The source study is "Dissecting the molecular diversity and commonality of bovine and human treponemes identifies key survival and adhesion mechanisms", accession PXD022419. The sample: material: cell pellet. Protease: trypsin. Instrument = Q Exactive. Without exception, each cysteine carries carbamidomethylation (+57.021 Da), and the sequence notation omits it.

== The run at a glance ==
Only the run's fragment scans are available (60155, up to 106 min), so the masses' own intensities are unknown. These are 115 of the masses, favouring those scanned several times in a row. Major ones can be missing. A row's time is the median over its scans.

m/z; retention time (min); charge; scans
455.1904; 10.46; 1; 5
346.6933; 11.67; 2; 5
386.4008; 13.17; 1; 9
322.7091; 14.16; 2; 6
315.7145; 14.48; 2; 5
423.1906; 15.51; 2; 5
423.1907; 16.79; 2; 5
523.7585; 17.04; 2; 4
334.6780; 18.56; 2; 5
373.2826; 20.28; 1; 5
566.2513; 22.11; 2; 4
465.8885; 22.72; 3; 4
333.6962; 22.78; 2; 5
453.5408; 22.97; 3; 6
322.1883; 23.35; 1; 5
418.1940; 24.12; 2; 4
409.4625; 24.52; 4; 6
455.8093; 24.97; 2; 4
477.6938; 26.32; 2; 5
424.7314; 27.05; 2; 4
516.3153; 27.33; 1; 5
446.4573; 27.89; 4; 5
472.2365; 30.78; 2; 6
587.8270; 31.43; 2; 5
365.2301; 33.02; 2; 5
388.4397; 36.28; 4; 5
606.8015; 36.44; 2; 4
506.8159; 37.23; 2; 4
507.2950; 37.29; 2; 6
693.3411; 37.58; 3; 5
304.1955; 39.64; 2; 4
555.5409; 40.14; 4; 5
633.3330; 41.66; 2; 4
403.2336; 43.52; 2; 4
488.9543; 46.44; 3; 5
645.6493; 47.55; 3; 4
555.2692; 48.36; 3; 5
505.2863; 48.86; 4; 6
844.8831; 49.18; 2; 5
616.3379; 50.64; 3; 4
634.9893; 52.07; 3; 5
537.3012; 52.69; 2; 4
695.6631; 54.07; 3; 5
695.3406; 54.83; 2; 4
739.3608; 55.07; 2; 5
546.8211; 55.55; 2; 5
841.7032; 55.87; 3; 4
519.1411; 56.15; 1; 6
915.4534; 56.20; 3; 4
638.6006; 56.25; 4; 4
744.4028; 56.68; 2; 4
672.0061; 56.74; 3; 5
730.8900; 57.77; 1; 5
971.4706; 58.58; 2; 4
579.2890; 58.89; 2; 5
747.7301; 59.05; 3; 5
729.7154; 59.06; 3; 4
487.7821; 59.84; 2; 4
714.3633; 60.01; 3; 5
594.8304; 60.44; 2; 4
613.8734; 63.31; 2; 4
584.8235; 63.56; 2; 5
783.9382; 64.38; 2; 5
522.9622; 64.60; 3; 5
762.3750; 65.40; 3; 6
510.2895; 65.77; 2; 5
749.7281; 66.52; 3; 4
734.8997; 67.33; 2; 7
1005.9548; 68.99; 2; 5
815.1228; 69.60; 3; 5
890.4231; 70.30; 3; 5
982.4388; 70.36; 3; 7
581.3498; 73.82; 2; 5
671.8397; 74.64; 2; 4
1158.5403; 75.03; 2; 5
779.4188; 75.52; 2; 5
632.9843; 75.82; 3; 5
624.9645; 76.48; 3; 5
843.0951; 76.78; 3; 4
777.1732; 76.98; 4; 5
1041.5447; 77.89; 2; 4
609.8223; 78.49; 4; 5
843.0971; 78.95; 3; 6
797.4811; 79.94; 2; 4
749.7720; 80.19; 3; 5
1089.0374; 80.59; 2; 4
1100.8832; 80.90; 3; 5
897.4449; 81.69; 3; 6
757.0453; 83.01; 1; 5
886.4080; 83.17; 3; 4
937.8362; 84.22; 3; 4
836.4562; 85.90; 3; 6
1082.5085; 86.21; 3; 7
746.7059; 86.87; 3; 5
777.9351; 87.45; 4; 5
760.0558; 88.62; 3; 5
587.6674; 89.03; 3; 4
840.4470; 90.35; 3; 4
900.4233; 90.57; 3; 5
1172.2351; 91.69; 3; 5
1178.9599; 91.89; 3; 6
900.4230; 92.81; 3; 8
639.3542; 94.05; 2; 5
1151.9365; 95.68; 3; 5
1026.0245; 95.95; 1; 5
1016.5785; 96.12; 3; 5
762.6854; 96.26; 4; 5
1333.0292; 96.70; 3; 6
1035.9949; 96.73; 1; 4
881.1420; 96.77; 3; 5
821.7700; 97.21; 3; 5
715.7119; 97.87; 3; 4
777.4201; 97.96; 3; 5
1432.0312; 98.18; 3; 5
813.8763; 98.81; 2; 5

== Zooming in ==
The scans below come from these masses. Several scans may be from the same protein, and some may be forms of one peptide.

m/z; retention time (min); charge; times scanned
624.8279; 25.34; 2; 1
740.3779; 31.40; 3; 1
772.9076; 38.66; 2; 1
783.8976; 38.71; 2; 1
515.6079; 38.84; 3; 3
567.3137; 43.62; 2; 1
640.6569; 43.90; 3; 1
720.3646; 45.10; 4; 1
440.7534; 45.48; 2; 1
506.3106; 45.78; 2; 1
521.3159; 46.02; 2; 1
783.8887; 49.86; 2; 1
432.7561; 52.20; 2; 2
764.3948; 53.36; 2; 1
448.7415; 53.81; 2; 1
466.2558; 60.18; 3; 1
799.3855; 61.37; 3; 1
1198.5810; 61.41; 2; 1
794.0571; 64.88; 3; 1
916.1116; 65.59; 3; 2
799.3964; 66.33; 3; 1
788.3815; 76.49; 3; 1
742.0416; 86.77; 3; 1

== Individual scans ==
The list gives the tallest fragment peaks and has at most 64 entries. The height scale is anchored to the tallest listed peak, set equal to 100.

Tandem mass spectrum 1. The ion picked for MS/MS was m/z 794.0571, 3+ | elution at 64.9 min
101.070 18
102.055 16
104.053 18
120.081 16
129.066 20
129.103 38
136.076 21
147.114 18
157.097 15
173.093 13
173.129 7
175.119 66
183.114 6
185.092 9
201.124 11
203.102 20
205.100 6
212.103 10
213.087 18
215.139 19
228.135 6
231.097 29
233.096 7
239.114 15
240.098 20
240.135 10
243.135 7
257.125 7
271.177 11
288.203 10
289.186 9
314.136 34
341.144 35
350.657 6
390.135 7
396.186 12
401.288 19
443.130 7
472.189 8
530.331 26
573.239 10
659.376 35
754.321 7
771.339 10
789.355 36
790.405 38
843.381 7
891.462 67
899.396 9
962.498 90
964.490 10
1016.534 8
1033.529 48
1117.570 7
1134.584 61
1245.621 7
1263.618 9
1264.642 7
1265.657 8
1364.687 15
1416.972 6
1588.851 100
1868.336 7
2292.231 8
Top hit: QQTMTQAAGVTETAATMEEIIR, probability 0.99
Assignments: 101.070 a1, 102.055 imm(E), 104.053 imm(M), 129.066 int(AG), 129.103 int(GV-CO), 157.097 int(GV), 173.093 int(TA), 173.129 int(VT-CO), 175.119 y1, 183.114 int(VT-H2O), 201.124 int(VT), 203.102 int(TE-CO), 205.100 int(TM-CO), 213.087 int(TE-H2O), 215.139 int(EI-CO), 228.135 int(AGV), 231.097 int(TE), 233.096 int(TM), 239.114 b2-H2O, 240.098 b2-NH3, 243.135 int(EI), 257.125 b2, 271.177 y2-NH3, 288.203 y2, 341.144 b3-NH3, 390.135 int(MEE), 401.288 y3, 472.189 b4-NH3, 530.331 y4, 573.239 b5-NH3, 659.376 y5, 771.339 b7-H2O, 789.355 b7, 891.462 y7, 962.498 y8, 1033.529 y9, 1134.584 y10, 1245.621 y11-H2O, 1263.618 y11, 1364.687 y12

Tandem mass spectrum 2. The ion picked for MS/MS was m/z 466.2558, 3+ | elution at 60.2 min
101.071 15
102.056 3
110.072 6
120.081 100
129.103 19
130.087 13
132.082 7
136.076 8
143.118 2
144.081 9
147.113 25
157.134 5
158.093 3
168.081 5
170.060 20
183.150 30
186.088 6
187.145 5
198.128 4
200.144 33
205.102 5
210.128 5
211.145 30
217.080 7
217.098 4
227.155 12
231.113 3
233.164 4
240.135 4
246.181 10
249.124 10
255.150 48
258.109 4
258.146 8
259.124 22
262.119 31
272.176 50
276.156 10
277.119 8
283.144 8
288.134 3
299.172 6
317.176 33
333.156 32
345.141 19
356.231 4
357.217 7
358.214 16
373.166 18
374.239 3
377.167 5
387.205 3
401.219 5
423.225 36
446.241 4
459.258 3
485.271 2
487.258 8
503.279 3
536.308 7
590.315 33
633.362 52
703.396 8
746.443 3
Top hit: FNAIFTLSEQVK, probability 0.99
Assignments: 101.071 imm(Q), 102.056 imm(E), 120.081 imm(F), 129.103 y1-H2O, 130.087 y1-NH3, 147.113 y1, 246.181 y2, 262.119 b2, 299.172 int(NAI), 333.156 b3, 345.141 int(SEQ), 356.231 y3-H2O, 357.217 y3-NH3, 374.239 y3, 446.241 b4, 485.271 y4-H2O, 503.279 y4, 590.315 y5, 703.396 y6
Probably mixed in: WLPIFEK, 2+, precursor 466.77. Ions: 276.156 y2, 423.225 y3, 536.308 y4, 633.362 y5, 746.443 y6

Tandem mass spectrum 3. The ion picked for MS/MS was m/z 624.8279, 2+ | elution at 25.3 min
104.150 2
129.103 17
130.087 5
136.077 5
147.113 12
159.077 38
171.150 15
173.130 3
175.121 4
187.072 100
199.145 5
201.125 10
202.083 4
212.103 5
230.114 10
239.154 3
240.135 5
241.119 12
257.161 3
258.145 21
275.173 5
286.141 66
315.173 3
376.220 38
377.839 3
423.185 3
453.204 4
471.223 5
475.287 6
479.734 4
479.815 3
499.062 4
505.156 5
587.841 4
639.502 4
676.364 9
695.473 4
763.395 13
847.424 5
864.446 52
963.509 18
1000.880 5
Top hit: DAVVTSNSVTQK, probability 0.99
Assignments: 129.103 y1-H2O, 130.087 y1-NH3, 147.113 y1, 159.077 a2, 171.150 int(VV-CO), 173.130 int(VT-CO), 187.072 b2, 199.145 int(VV), 201.125 int(VT), 202.083 int(SN), 212.103 int(TQ-H2O), 230.114 int(TQ), 257.161 y2-H2O, 258.145 a3, 275.173 y2, 286.141 b3, 376.220 y3, 475.287 y4, 676.364 y6, 763.395 y7, 847.424 y8-NH3, 864.446 y8, 963.509 y9

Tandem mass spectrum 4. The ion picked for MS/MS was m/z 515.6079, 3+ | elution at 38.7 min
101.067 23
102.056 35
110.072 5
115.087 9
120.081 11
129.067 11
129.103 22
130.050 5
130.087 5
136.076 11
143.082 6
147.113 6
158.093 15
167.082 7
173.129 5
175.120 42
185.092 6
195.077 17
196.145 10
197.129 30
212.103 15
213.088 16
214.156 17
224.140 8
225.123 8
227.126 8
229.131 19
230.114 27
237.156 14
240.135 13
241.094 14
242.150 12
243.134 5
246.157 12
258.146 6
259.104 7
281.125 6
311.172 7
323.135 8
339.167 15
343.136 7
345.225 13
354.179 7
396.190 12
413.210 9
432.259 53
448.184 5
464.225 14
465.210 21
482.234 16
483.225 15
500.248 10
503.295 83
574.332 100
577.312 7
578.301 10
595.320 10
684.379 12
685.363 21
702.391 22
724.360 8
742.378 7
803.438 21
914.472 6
Top hit: QLNGSIETQAASVAR, probability 0.99
Assignments: 102.056 imm(E), 115.087 int(AA-CO), 143.082 int(AA), 158.093 y1-NH3, 175.120 y1, 212.103 int(TQ-H2O), 214.156 a2, 224.140 b2-H2O, 225.123 b2-NH3, 229.131 y2-NH3, 230.114 int(TQ), 240.135 int(GSI-H2O), 241.094 int(NGS-H2O), 242.150 b2, 243.134 int(IE), 246.157 y2, 258.146 int(GSI), 259.104 int(NGS), 339.167 b3-NH3, 345.225 y3, 396.190 b4-NH3, 432.259 y4, 482.234 b5-H2O, 483.225 b5-NH3, 500.248 b5, 503.295 y5, 574.332 y6, 684.379 y7-H2O, 685.363 y7-NH3, 702.391 y7, 724.360 b7-H2O, 742.378 b7, 803.438 y8, 914.472 y9-H2O

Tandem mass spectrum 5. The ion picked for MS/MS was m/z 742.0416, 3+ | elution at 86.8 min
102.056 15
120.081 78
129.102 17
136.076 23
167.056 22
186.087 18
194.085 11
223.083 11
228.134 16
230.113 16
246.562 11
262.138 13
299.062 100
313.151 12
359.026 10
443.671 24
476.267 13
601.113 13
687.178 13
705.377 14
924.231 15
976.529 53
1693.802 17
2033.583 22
Top hit: SSSSIEEMVANIASITQTIDK, probability 0.60
Assignments: 102.056 imm(E), 129.102 y1-H2O, 262.138 y2, 476.267 y4, 705.377 y6, 976.529 y9

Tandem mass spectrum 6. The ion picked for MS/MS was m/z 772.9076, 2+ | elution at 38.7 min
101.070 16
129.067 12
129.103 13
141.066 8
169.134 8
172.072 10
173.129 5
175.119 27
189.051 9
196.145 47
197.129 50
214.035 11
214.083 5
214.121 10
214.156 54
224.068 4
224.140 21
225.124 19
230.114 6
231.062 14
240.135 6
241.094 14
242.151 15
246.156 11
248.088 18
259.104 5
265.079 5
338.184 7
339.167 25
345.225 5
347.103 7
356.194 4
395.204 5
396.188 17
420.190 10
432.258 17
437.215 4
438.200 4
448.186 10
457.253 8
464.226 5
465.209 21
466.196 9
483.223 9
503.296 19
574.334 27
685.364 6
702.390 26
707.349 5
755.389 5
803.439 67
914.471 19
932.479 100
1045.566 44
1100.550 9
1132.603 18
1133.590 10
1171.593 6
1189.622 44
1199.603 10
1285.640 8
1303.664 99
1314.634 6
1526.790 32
The same neutral mass as scan 4, at another charge and at about the same time. Recurring here: that scan's y1, y2, y3, y4, y5, y6, y7 and y8.
Top hit: QLNGSIETQAASVAR, probability 0.99
Assignments: 101.070 a1, 172.072 int(NG), 175.119 y1, 214.156 a2, 224.140 b2-H2O, 225.124 b2-NH3, 230.114 int(TQ), 241.094 int(NGS-H2O), 242.151 b2, 246.156 y2, 259.104 int(NGS), 338.184 b3-H2O, 339.167 b3-NH3, 345.225 y3, 356.194 b3, 395.204 b4-H2O, 396.188 b4-NH3, 432.258 y4, 483.223 b5-NH3, 503.296 y5, 574.334 y6, 685.364 y7-NH3, 702.390 y7, 803.439 y8, 914.471 y9-H2O, 932.479 y9, 1045.566 y10, 1132.603 y11, 1189.622 y12, 1303.664 y13

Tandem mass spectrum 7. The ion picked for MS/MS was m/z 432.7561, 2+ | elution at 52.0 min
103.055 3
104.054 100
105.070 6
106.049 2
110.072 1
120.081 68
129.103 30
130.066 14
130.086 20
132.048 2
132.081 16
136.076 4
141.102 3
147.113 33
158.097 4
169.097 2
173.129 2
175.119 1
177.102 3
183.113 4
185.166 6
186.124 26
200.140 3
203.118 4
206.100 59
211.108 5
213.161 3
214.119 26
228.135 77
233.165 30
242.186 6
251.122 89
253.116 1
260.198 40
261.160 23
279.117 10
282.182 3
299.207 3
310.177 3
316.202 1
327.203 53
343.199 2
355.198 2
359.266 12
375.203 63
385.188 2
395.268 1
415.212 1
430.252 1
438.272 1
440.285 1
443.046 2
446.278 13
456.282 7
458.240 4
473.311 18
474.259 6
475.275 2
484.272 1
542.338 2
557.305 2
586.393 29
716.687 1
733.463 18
Top hit: MFINVLK, probability 0.99
Assignments: 104.054 imm(M), 120.081 imm(F), 129.103 y1-H2O, 130.086 y1-NH3, 147.113 y1, 185.166 int(VL-CO), 186.124 int(NV-CO), 200.140 int(IN-CO), 213.161 int(VL), 214.119 int(NV), 228.135 int(IN), 233.165 int(FI-CO), 242.186 y2-H2O, 251.122 a2, 260.198 y2, 261.160 int(FI), 279.117 b2, 327.203 int(INV), 359.266 y3, 375.203 int(FIN), 440.285 int(INVL), 456.282 y4-NH3, 473.311 y4, 586.393 y5, 733.463 y6

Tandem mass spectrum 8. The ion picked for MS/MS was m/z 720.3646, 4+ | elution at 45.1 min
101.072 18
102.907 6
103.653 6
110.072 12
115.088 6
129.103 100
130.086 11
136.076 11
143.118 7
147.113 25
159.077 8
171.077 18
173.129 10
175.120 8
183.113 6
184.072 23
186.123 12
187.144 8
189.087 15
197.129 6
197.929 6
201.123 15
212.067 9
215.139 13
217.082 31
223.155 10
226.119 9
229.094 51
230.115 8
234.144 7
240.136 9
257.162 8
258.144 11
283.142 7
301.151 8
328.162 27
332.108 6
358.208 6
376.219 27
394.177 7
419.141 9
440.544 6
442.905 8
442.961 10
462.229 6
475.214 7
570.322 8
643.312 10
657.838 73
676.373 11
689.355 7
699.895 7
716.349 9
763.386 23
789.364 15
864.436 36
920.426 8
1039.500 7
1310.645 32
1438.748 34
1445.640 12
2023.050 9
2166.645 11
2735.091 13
Relative to scan 3, the neutral mass is about 1629.79 Da heavier. The peaks in common include scan 3's y1, y3, y7 and y8.
Top hit: TDDSIKELAQATGDGKDAVVTSNSVTQK, probability 0.90
Assignments: 101.072 imm(Q), 129.103 y1-H2O, 130.086 y1-NH3, 147.113 y1, 189.087 a2, 217.082 b2, 230.115 int(ATG), 257.162 y2-H2O, 258.144 y2-NH3, 283.142 int(QAT-H2O), 301.151 int(QAT), 332.108 b3, 358.208 y3-H2O, 376.219 y3, 419.141 b4, 763.386 y7, 789.364 b7, 864.436 y8

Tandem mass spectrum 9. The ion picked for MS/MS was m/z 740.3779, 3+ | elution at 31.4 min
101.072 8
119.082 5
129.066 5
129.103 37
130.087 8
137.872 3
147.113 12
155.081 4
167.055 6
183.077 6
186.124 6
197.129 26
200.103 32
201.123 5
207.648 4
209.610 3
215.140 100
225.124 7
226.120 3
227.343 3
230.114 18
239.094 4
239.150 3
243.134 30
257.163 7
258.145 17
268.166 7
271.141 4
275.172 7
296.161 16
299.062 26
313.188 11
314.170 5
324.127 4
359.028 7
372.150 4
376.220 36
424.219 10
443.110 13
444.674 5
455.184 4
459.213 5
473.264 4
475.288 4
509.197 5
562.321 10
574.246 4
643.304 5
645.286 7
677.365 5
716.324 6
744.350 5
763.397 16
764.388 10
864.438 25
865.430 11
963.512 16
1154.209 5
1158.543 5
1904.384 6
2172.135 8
Against scan 8, this peptide measures about 659.32 Da lighter. The peaks in common include that scan's y1, y3, y7 and y8.
Top hit: ELAQATGDGKDAVVTSNSVTQK, probability 0.90
Assignments: 101.072 imm(Q), 129.103 y1-H2O, 130.087 y1-NH3, 147.113 y1, 186.124 int(GK), 200.103 int(AQ), 201.123 int(VT), 215.140 a2, 225.124 b2-H2O, 230.114 int(TQ), 243.134 b2, 257.163 y2-H2O, 258.145 y2-NH3, 271.141 int(AQA), 275.172 y2, 296.161 b3-H2O, 313.188 int(LAQ), 314.170 b3, 376.220 y3, 424.219 b4-H2O, 475.288 y4, 562.321 y5, 763.397 y7, 864.438 y8, 963.512 y9

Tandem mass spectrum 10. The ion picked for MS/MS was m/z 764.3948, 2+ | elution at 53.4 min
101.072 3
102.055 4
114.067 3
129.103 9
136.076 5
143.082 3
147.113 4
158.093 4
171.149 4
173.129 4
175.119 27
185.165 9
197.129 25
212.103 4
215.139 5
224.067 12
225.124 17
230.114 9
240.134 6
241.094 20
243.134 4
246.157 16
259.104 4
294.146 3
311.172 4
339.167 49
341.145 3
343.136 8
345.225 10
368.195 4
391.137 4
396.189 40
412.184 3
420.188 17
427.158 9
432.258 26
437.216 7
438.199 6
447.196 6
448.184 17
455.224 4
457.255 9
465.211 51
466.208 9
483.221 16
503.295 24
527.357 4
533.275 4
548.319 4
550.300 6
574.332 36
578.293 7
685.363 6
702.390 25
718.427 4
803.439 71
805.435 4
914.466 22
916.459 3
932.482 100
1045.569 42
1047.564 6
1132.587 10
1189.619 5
Against scan 6, this peptide measures about 17.03 Da lighter. The peaks in common include scan 6's y4, y5, y6, y7, y8, y9, y10 and y12. Shifted by that mass: scan 6's b2 to 225.124, b3 to 339.167.
Top hit: [Gln->pyro-Glu]-QLNGSIETQAASVAR, probability 0.99
Assignments: 101.072 imm(Q), 102.055 imm(E), 143.082 int(AA), 158.093 y1-NH3, 175.119 y1, 197.129 a2, 212.103 int(TQ-H2O), 215.139 int(IE-CO), 225.124 b2, 230.114 int(TQ), 241.094 int(NGS-H2O), 243.134 int(IE), 246.157 y2, 259.104 int(NGS), 311.172 a3, 339.167 b3, 345.225 y3, 368.195 a4, 396.189 b4, 432.258 y4, 455.224 a5, 465.211 b5-H2O, 483.221 b5, 503.295 y5, 574.332 y6, 578.293 b6-H2O, 685.363 y7-NH3, 702.390 y7, 803.439 y8, 914.466 y9-H2O, 932.482 y9, 1045.569 y10, 1189.619 y12

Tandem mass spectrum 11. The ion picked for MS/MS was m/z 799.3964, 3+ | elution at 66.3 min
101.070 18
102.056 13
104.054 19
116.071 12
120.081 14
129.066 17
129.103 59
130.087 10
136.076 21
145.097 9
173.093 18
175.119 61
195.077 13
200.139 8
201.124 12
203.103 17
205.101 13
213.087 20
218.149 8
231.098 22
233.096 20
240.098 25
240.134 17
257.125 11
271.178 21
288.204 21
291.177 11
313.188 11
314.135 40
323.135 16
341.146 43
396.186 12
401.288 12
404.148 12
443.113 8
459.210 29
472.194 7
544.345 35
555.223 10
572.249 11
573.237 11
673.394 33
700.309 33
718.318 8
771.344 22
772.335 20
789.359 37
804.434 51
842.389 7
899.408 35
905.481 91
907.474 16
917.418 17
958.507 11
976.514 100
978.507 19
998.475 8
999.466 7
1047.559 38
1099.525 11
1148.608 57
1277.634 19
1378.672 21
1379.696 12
Relative to scan 1, the neutral mass is about 16.02 Da heavier. Shared peaks include that scan's b2, b7, y1, y2 and y3.
Top hit: QQTMTQAAGVTETAATM[Oxidation]EEIIR, probability 0.90
Assignments: 101.070 a1, 102.056 imm(E), 104.054 imm(M), 175.119 y1, 240.098 b2-NH3, 257.125 b2, 271.178 y2-NH3, 288.204 y2, 341.146 b3-NH3, 401.288 y3, 572.249 b5-H2O, 573.237 b5-NH3, 700.309 b6-H2O, 718.318 b6, 771.344 b7-H2O, 772.335 b7-NH3, 789.359 b7, 842.389 b8-H2O, 899.408 b9-H2O, 917.418 b9, 998.475 b10-H2O, 999.466 b10-NH3, 1099.525 b11-H2O

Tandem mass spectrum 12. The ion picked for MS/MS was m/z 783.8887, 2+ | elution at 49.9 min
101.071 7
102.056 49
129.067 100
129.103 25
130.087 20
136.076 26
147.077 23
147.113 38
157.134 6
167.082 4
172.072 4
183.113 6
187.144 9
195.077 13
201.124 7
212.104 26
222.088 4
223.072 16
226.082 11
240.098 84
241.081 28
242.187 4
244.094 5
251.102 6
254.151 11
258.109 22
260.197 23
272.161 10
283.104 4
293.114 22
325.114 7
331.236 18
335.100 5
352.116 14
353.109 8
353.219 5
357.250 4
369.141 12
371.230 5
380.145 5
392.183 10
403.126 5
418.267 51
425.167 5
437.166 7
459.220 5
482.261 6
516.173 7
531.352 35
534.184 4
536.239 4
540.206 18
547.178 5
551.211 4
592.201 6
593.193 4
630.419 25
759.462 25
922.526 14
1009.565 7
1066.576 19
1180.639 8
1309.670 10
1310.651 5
Top hit: EQENGSYEVLSAIK, probability 0.99
Assignments: 101.071 imm(Q), 102.056 a1, 129.103 y1-H2O, 130.087 y1-NH3, 136.076 imm(Y), 147.113 y1, 172.072 int(NG), 183.113 int(LS-H2O), 201.124 int(LS), 226.082 int(EN-H2O), 240.098 b2-H2O, 241.081 b2-NH3, 242.187 y2-H2O, 244.094 int(EN), 251.102 int(SY), 254.151 int(LSA-H2O), 258.109 b2, 260.197 y2, 272.161 int(LSA), 293.114 int(YE), 331.236 y3, 369.141 b3-H2O, 371.230 y7-H2O²⁺, 380.145 int(SYE), 392.183 int(YEV), 418.267 y4, 437.166 int(GSYE), 531.352 y5, 540.206 b5-H2O, 630.419 y6, 759.462 y7, 922.526 y8, 1009.565 y9, 1066.576 y10, 1309.670 y12

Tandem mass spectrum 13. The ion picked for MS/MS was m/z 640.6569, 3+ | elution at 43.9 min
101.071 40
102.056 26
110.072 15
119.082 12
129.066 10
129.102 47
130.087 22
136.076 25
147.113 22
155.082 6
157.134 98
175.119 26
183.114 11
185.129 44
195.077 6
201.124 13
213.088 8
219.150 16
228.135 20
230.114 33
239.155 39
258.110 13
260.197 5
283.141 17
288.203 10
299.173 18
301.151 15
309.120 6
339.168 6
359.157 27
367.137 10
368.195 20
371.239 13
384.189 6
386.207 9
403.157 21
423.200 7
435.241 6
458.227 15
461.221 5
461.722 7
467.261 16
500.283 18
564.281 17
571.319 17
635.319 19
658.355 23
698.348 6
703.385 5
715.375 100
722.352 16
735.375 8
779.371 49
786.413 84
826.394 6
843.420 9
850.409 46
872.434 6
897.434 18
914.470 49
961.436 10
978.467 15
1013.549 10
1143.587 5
Top hit: AINSVTQEVQAGSAEM[Oxidation]LR, probability 0.99
Assignments: 101.071 imm(Q), 102.056 imm(E), 157.134 a2, 175.119 y1, 185.129 b2, 283.141 int(NSV-H2O), 288.203 y2, 299.173 b3, 301.151 int(NSV), 359.157 int(TQE), 368.195 b4-H2O, 371.239 y3-CH4SO, 386.207 b4, 435.241 y3, 458.227 int(VTQE), 467.261 b5-H2O, 500.283 y4-CH4SO, 564.281 y4, 571.319 y5-CH4SO, 635.319 y5, 658.355 y6-CH4SO, 715.375 y7-CH4SO, 722.352 y6, 779.371 y7, 786.413 y8-CH4SO, 826.394 b8-NH3, 843.420 b8, 850.409 y8, 914.470 y9-CH4SO, 961.436 y9-NH3, 978.467 y9

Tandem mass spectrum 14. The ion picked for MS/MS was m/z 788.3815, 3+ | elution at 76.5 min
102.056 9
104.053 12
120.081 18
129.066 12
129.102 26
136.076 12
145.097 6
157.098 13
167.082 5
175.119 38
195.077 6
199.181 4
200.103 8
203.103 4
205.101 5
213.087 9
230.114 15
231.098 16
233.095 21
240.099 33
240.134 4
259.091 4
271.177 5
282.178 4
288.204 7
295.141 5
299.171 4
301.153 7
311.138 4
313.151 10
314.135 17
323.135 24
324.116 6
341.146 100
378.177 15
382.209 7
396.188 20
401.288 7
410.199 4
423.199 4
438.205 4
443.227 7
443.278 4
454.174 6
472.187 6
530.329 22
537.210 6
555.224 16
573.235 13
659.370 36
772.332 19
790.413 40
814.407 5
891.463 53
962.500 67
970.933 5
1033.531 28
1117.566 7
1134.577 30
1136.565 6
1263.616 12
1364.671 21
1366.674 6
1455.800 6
Against scan 1, the neutral mass is about 17.03 Da lighter. Recurring here: that scan's y4, y5, y7, y8, y9, y10, y11 and y12. Shifted by that mass: scan 1's b2 to 240.099, b7 to 772.332.
Top hit: [Gln->pyro-Glu]-QQTMTQAAGVTETAATMEEIIR, probability 0.99
Assignments: 102.056 imm(E), 104.053 imm(M), 129.066 int(AG), 129.102 int(GV-CO), 157.098 int(GV), 175.119 y1, 200.103 int(QA), 203.103 int(TE-CO), 205.101 int(TM-CO), 213.087 int(TE-H2O), 230.114 int(QT), 231.098 int(TE), 233.095 int(TM), 240.099 b2, 259.091 int(EE), 271.177 y2-NH3, 288.204 y2, 299.171 int(AAGV), 301.153 int(TQA), 313.151 a3, 323.135 b3-H2O, 324.116 b3-NH3, 341.146 b3, 401.288 y3, 454.174 b4-H2O, 472.187 b4, 530.329 y4, 555.224 b5-H2O, 573.235 b5, 659.370 y5, 772.332 b7, 790.413 y6, 891.463 y7, 962.500 y8, 1033.531 y9, 1117.566 y10-NH3, 1134.577 y10, 1263.616 y11, 1364.671 y12

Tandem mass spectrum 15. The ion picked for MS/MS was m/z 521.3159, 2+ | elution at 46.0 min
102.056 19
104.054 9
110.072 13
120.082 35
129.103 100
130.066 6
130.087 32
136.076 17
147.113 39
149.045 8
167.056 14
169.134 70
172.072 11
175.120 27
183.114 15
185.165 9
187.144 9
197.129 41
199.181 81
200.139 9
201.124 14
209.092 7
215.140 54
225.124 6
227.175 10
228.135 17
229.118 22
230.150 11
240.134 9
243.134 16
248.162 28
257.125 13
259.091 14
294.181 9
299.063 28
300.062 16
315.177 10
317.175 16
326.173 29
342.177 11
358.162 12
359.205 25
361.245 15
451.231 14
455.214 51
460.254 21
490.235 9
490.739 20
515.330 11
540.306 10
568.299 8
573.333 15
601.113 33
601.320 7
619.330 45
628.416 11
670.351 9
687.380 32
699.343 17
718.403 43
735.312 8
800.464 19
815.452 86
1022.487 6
Top hit: IIPVEELTK, probability 0.99
Assignments: 102.056 imm(E), 129.103 y1-H2O, 130.087 y1-NH3, 147.113 y1, 199.181 a2, 227.175 b2, 230.150 y2-H2O, 248.162 y2, 326.173 int(PVE), 358.162 int(VEE), 361.245 y3, 455.214 int(PVEE), 568.299 int(PVEEL), 601.320 y5-H2O, 619.330 y5, 718.403 y6, 815.452 y7
Probably mixed in: ELLNLTPSR, 2+, precursor 521.80. Ions: 175.120 y1, 243.134 b2, 359.205 y3, 460.254 y4, 573.333 y5, 687.380 y6, 800.464 y7

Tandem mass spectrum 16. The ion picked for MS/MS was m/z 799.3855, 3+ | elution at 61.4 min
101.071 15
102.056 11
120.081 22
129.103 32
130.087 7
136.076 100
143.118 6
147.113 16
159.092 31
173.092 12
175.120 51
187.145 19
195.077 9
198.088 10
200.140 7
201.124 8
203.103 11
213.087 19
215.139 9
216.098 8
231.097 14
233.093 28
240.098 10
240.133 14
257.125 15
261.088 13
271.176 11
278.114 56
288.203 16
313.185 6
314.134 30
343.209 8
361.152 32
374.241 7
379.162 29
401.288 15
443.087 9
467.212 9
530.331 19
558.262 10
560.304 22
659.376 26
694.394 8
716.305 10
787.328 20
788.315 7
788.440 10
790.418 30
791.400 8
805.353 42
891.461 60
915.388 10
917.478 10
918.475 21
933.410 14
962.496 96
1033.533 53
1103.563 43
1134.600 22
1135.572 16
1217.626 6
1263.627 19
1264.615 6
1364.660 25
The same precursor as scan 11, but 5 min earlier. A modification may sit on another residue here, which would move the fragments between the two sites. The peaks in common include that scan's b2, y1, y2 and y3.
Top hit: QQTM[Oxidation]TQAAGVTETAATMEEIIR, probability 0.99
Assignments: 101.071 a1, 102.056 imm(E), 173.092 int(TA), 175.120 y1, 201.124 int(VT), 203.103 int(TE-CO), 213.087 int(TE-H2O), 231.097 int(TE), 240.098 b2-NH3, 257.125 b2, 271.176 y2-NH3, 288.203 y2, 401.288 y3, 530.331 y4, 659.376 y5, 716.305 b6-H2O, 790.418 y6, 805.353 b7, 891.461 y7, 933.410 b9, 962.496 y8, 1033.533 y9, 1263.627 y11, 1364.660 y12

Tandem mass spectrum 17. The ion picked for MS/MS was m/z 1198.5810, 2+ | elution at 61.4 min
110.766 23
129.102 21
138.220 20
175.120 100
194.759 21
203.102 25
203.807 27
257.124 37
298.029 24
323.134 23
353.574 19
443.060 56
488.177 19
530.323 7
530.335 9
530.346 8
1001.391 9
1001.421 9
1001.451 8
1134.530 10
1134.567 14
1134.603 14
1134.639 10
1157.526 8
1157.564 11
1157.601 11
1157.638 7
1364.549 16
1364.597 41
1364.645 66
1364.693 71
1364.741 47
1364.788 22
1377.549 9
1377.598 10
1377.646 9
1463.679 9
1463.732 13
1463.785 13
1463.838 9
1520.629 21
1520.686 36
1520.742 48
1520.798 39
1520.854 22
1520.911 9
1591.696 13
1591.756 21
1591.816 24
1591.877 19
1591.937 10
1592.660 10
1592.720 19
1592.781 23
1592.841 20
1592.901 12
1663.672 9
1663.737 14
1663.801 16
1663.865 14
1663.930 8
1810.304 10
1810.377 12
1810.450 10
The same neutral mass as scan 16, in a different charge state and at about the same time. The peaks in common include that scan's b2, y1 and y4.
Top hit: QQTM[Oxidation]TQAAGVTETAATMEEIIR, probability 0.90
Assignments: 175.120 y1, 257.124 b2, 488.177 b4-NH3, 530.335 y4, 1134.530 y21²⁺, 1134.567 y10, 1364.693 y12, 1463.732 y13, 1520.742 y14, 1591.816 y15

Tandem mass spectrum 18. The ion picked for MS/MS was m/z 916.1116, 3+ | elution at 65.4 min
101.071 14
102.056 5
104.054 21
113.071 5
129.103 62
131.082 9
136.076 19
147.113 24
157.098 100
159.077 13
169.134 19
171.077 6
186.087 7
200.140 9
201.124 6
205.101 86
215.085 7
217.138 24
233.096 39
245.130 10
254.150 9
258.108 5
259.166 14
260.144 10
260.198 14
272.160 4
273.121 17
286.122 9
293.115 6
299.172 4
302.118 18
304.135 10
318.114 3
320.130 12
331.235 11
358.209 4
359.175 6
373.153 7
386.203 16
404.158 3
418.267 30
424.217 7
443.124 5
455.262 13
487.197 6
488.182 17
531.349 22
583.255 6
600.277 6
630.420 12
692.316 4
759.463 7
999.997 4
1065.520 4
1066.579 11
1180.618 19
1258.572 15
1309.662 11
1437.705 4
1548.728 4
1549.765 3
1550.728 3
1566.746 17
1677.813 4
Relative to scan 12, this peptide measures about 1179.55 Da heavier. The peaks in common include scan 12's y2, y3, y4, y5, y6, y7, y10 and y12.
Top hit: TMSANLMTAMKEQENGSYEVLSAIK, probability 0.99
Assignments: 101.071 imm(Q), 102.056 imm(E), 104.054 imm(M), 129.103 y1-H2O, 131.082 int(SA-CO), 136.076 imm(Y), 147.113 y1, 159.077 int(SA), 186.087 int(AN), 201.124 y4-NH3²⁺, 205.101 a2, 215.085 b2-H2O, 217.138 int(LM-CO), 233.096 b2, 245.130 int(LM), 254.150 int(LSA-H2O), 258.108 int(EQ), 260.144 int(MK), 260.198 y2, 272.160 int(LSA), 273.121 int(SAN), 286.122 int(MTA-H2O), 293.115 int(YE), 299.172 int(ANL), 302.118 b3-H2O, 304.135 int(MTA), 320.130 b3, 331.235 y3, 359.175 int(NLM), 373.153 b4-H2O, 386.203 int(KEQ), 404.158 int(MSAN), 418.267 y4, 487.197 b5-H2O, 488.182 b5-NH3, 531.349 y5, 600.277 b6-H2O, 630.420 y6, 759.463 y7, 1066.579 y10, 1180.618 y11, 1309.662 y12, 1437.705 y13, 1566.746 y14, 1677.813 y15-NH3

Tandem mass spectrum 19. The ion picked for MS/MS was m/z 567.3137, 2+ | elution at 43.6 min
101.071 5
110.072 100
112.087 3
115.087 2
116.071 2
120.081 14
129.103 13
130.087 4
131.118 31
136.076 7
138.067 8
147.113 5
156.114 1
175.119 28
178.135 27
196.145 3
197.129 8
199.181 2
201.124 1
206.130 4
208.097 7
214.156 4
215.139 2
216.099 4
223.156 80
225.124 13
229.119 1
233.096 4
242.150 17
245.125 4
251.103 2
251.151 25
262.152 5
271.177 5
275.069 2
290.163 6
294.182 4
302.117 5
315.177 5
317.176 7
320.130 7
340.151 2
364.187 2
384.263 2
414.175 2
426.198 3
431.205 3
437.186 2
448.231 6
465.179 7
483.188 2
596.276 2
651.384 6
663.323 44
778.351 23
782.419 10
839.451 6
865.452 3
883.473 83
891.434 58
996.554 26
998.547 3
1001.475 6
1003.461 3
Top hit: HITMSYILR, probability 0.99
Assignments: 110.072 imm(H), 112.087 imm(R-NH3), 136.076 imm(Y), 175.119 y1, 197.129 int(IT-H2O), 215.139 int(IT), 223.156 a2, 233.096 int(TM), 251.103 int(SY), 251.151 b2, 271.177 y2-NH3, 302.117 int(TMS-H2O), 320.130 int(TMS), 364.187 int(SYI), 384.263 y3-NH3, 483.188 int(TMSY), 651.384 y5, 782.419 y6, 883.473 y7, 996.554 y8
Probably mixed in: LQLDSQWSR, 2+, precursor 566.79. Ions: 242.150 b2, 262.152 y2, 448.231 y3, 663.323 y5, 778.351 y6, 891.434 y7

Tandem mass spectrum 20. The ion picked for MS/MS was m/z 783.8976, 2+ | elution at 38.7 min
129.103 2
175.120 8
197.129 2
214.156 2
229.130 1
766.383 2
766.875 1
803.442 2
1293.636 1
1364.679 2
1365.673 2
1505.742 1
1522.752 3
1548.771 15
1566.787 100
Top hit: QLNGSIETQAASVAR with a sodium ion in place of a proton (+21.982 Da) (unlocalised), probability 0.40
Assignments: 175.120 y1, 214.156 a2, 229.130 y2-NH3, 803.442 y8, 1566.787 prec

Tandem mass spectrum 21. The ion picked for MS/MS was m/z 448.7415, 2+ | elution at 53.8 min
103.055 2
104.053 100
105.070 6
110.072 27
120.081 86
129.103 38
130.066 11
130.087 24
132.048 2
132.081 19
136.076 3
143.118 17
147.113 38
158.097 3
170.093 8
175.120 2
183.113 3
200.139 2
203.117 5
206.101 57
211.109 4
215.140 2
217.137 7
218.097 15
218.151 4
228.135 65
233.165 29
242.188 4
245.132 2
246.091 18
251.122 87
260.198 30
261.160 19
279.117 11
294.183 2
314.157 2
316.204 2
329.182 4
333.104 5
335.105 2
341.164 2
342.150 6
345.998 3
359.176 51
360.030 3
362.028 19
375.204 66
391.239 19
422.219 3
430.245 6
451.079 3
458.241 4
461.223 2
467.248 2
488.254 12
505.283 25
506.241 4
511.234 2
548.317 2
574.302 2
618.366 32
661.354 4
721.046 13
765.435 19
Top hit: MFINMLK, probability 0.99
Assignments: 104.053 imm(M), 120.081 imm(F), 129.103 y1-H2O, 130.087 y1-NH3, 147.113 y1, 200.139 int(IN-CO), 217.137 int(ML-CO), 218.097 int(NM-CO), 228.135 int(IN), 233.165 int(FI-CO), 242.188 y2-H2O, 245.132 int(ML), 246.091 int(NM), 251.122 a2, 260.198 y2, 261.160 int(FI), 279.117 b2, 359.176 int(INM), 375.204 int(FIN), 391.239 y3, 488.254 y4-NH3, 505.283 y4, 506.241 b4, 618.366 y5, 765.435 y6

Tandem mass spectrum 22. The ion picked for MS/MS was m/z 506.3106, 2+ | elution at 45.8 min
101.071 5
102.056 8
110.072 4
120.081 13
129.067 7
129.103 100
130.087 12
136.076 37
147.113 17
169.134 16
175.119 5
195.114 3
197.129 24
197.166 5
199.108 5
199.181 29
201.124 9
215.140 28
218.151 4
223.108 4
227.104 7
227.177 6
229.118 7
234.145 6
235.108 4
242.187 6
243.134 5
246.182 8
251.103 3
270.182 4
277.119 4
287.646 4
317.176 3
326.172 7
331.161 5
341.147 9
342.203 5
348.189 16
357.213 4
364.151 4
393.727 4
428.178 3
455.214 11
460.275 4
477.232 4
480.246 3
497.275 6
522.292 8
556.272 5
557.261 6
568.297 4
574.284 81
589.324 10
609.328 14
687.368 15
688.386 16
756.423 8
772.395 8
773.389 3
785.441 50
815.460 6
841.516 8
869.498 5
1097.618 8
Top hit: IIPVEELAK, probability 0.99
Assignments: 102.056 imm(E), 129.103 y1-H2O, 130.087 y1-NH3, 147.113 y1, 199.181 a2, 201.124 y2-NH3, 218.151 y2, 227.177 b2, 326.172 int(PVE), 455.214 int(PVEE), 460.275 y4, 568.297 int(PVEEL), 589.324 y5, 688.386 y6, 785.441 y7

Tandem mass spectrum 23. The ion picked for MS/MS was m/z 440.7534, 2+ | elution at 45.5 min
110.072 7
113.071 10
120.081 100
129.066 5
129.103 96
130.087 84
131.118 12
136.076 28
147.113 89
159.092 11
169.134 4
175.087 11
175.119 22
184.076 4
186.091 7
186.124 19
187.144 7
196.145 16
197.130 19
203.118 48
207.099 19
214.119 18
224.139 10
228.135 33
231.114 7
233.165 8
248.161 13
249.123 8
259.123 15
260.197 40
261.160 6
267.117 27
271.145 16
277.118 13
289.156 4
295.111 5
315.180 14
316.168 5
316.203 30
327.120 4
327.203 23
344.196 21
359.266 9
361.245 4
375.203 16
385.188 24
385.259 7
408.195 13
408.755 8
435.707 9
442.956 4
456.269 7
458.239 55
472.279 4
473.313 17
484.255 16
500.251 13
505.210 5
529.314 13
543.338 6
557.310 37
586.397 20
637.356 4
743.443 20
Compared with scan 7, this peptide measures about 15.99 Da heavier. Recurring here: scan 7's y1, y2, y3, y4 and y5. Moved by the same mass: scan 7's b2 to 295.111.
Top hit: M[Oxidation]FINVLK, probability 0.99
Assignments: 120.081 imm(F), 129.103 y1-H2O, 130.087 y1-NH3, 147.113 y1, 231.114 b2-CH4SO, 260.197 y2, 267.117 a2, 295.111 b2, 327.203 int(INV), 344.196 b3-CH4SO, 359.266 y3, 375.203 int(FIN), 408.195 b3, 408.755 prec-CH4SO²⁺, 458.239 b4-CH4SO, 473.313 y4, 505.210 b4-NH3, 557.310 b5-CH4SO, 586.397 y5

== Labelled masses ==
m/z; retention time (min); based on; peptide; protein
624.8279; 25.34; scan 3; DAVVTSNSVTQK; Methyl-accepting chemotaxis protein (A0AAE6IRK4)
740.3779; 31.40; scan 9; ELAQATGDGKDAVVTSNSVTQK; Methyl-accepting chemotaxis protein (A0AAE6IRK4)
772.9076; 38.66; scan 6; QLNGSIETQAASVAR; Methyl-accepting chemotaxis protein (A0AAE6IRK4)
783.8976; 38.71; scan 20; QLNGSIETQAASVAR with a sodium ion in place of a proton (+21.982 Da) (unlocalised) (only a guess); Methyl-accepting chemotaxis protein (A0AAE6IRK4), if the peptide is right
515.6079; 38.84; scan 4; QLNGSIETQAASVAR; Methyl-accepting chemotaxis protein (A0AAE6IRK4)
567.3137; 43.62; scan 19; HITMSYILR; Methyl-accepting chemotaxis protein (A0AAE6IRK4)
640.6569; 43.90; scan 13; AINSVTQEVQAGSAEM[Oxidation]LR; Methyl-accepting chemotaxis protein (A0AAE6IRK4)
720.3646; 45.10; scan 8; TDDSIKELAQATGDGKDAVVTSNSVTQK; Methyl-accepting chemotaxis protein (A0AAE6IRK4)
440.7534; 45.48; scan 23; M[Oxidation]FINVLK; a variant or close relative of Methyl-accepting chemotaxis protein (A0AAE6IRK4)
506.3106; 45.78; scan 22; IIPVEELAK; a variant or close relative of Methyl-accepting chemotaxis protein (A0AAE6IRK4)
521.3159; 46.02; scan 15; IIPVEELTK; Methyl-accepting chemotaxis protein (A0AAE6IRK4)
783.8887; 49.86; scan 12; EQENGSYEVLSAIK; Methyl-accepting chemotaxis protein (A0AAE6IRK4)
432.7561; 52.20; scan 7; MFINVLK; a variant or close relative of Methyl-accepting chemotaxis protein (A0AAE6IRK4)
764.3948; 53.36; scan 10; [Gln->pyro-Glu]-QLNGSIETQAASVAR; Methyl-accepting chemotaxis protein (A0AAE6IRK4)
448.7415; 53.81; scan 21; MFINMLK; Methyl-accepting chemotaxis protein (A0AAE6IRK4)
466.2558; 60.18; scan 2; FNAIFTLSEQVK; Methyl-accepting chemotaxis protein (A0AAE6IRK4)
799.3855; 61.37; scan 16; QQTM[Oxidation]TQAAGVTETAATMEEIIR; Methyl-accepting chemotaxis protein (A0AAE6IRK4)
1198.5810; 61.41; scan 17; QQTM[Oxidation]TQAAGVTETAATMEEIIR; Methyl-accepting chemotaxis protein (A0AAE6IRK4)
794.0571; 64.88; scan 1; QQTMTQAAGVTETAATMEEIIR; Methyl-accepting chemotaxis protein (A0AAE6IRK4)
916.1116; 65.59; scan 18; TMSANLMTAMKEQENGSYEVLSAIK; Methyl-accepting chemotaxis protein (A0AAE6IRK4)
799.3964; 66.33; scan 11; QQTMTQAAGVTETAATM[Oxidation]EEIIR; Methyl-accepting chemotaxis protein (A0AAE6IRK4)
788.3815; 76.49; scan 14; [Gln->pyro-Glu]-QQTMTQAAGVTETAATMEEIIR; Methyl-accepting chemotaxis protein (A0AAE6IRK4)
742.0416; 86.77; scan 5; SSSSIEEMVANIASITQTIDK (uncertain); Methyl-accepting chemotaxis protein (A0AAE6IRK4), if the peptide is right

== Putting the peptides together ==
- Scans 1, 2, 3, 4, 6, 7, 8, 9, 10, 11, 12, 13, 14, 15, 16, 17, 18, 19, 21, 22 and 23: 14 peptides of Methyl-accepting chemotaxis protein (FUT82_01155, A0AAE6IRK4, Treponema phagedenis) or of its close relatives. Scans 5 and 20 may belong here too.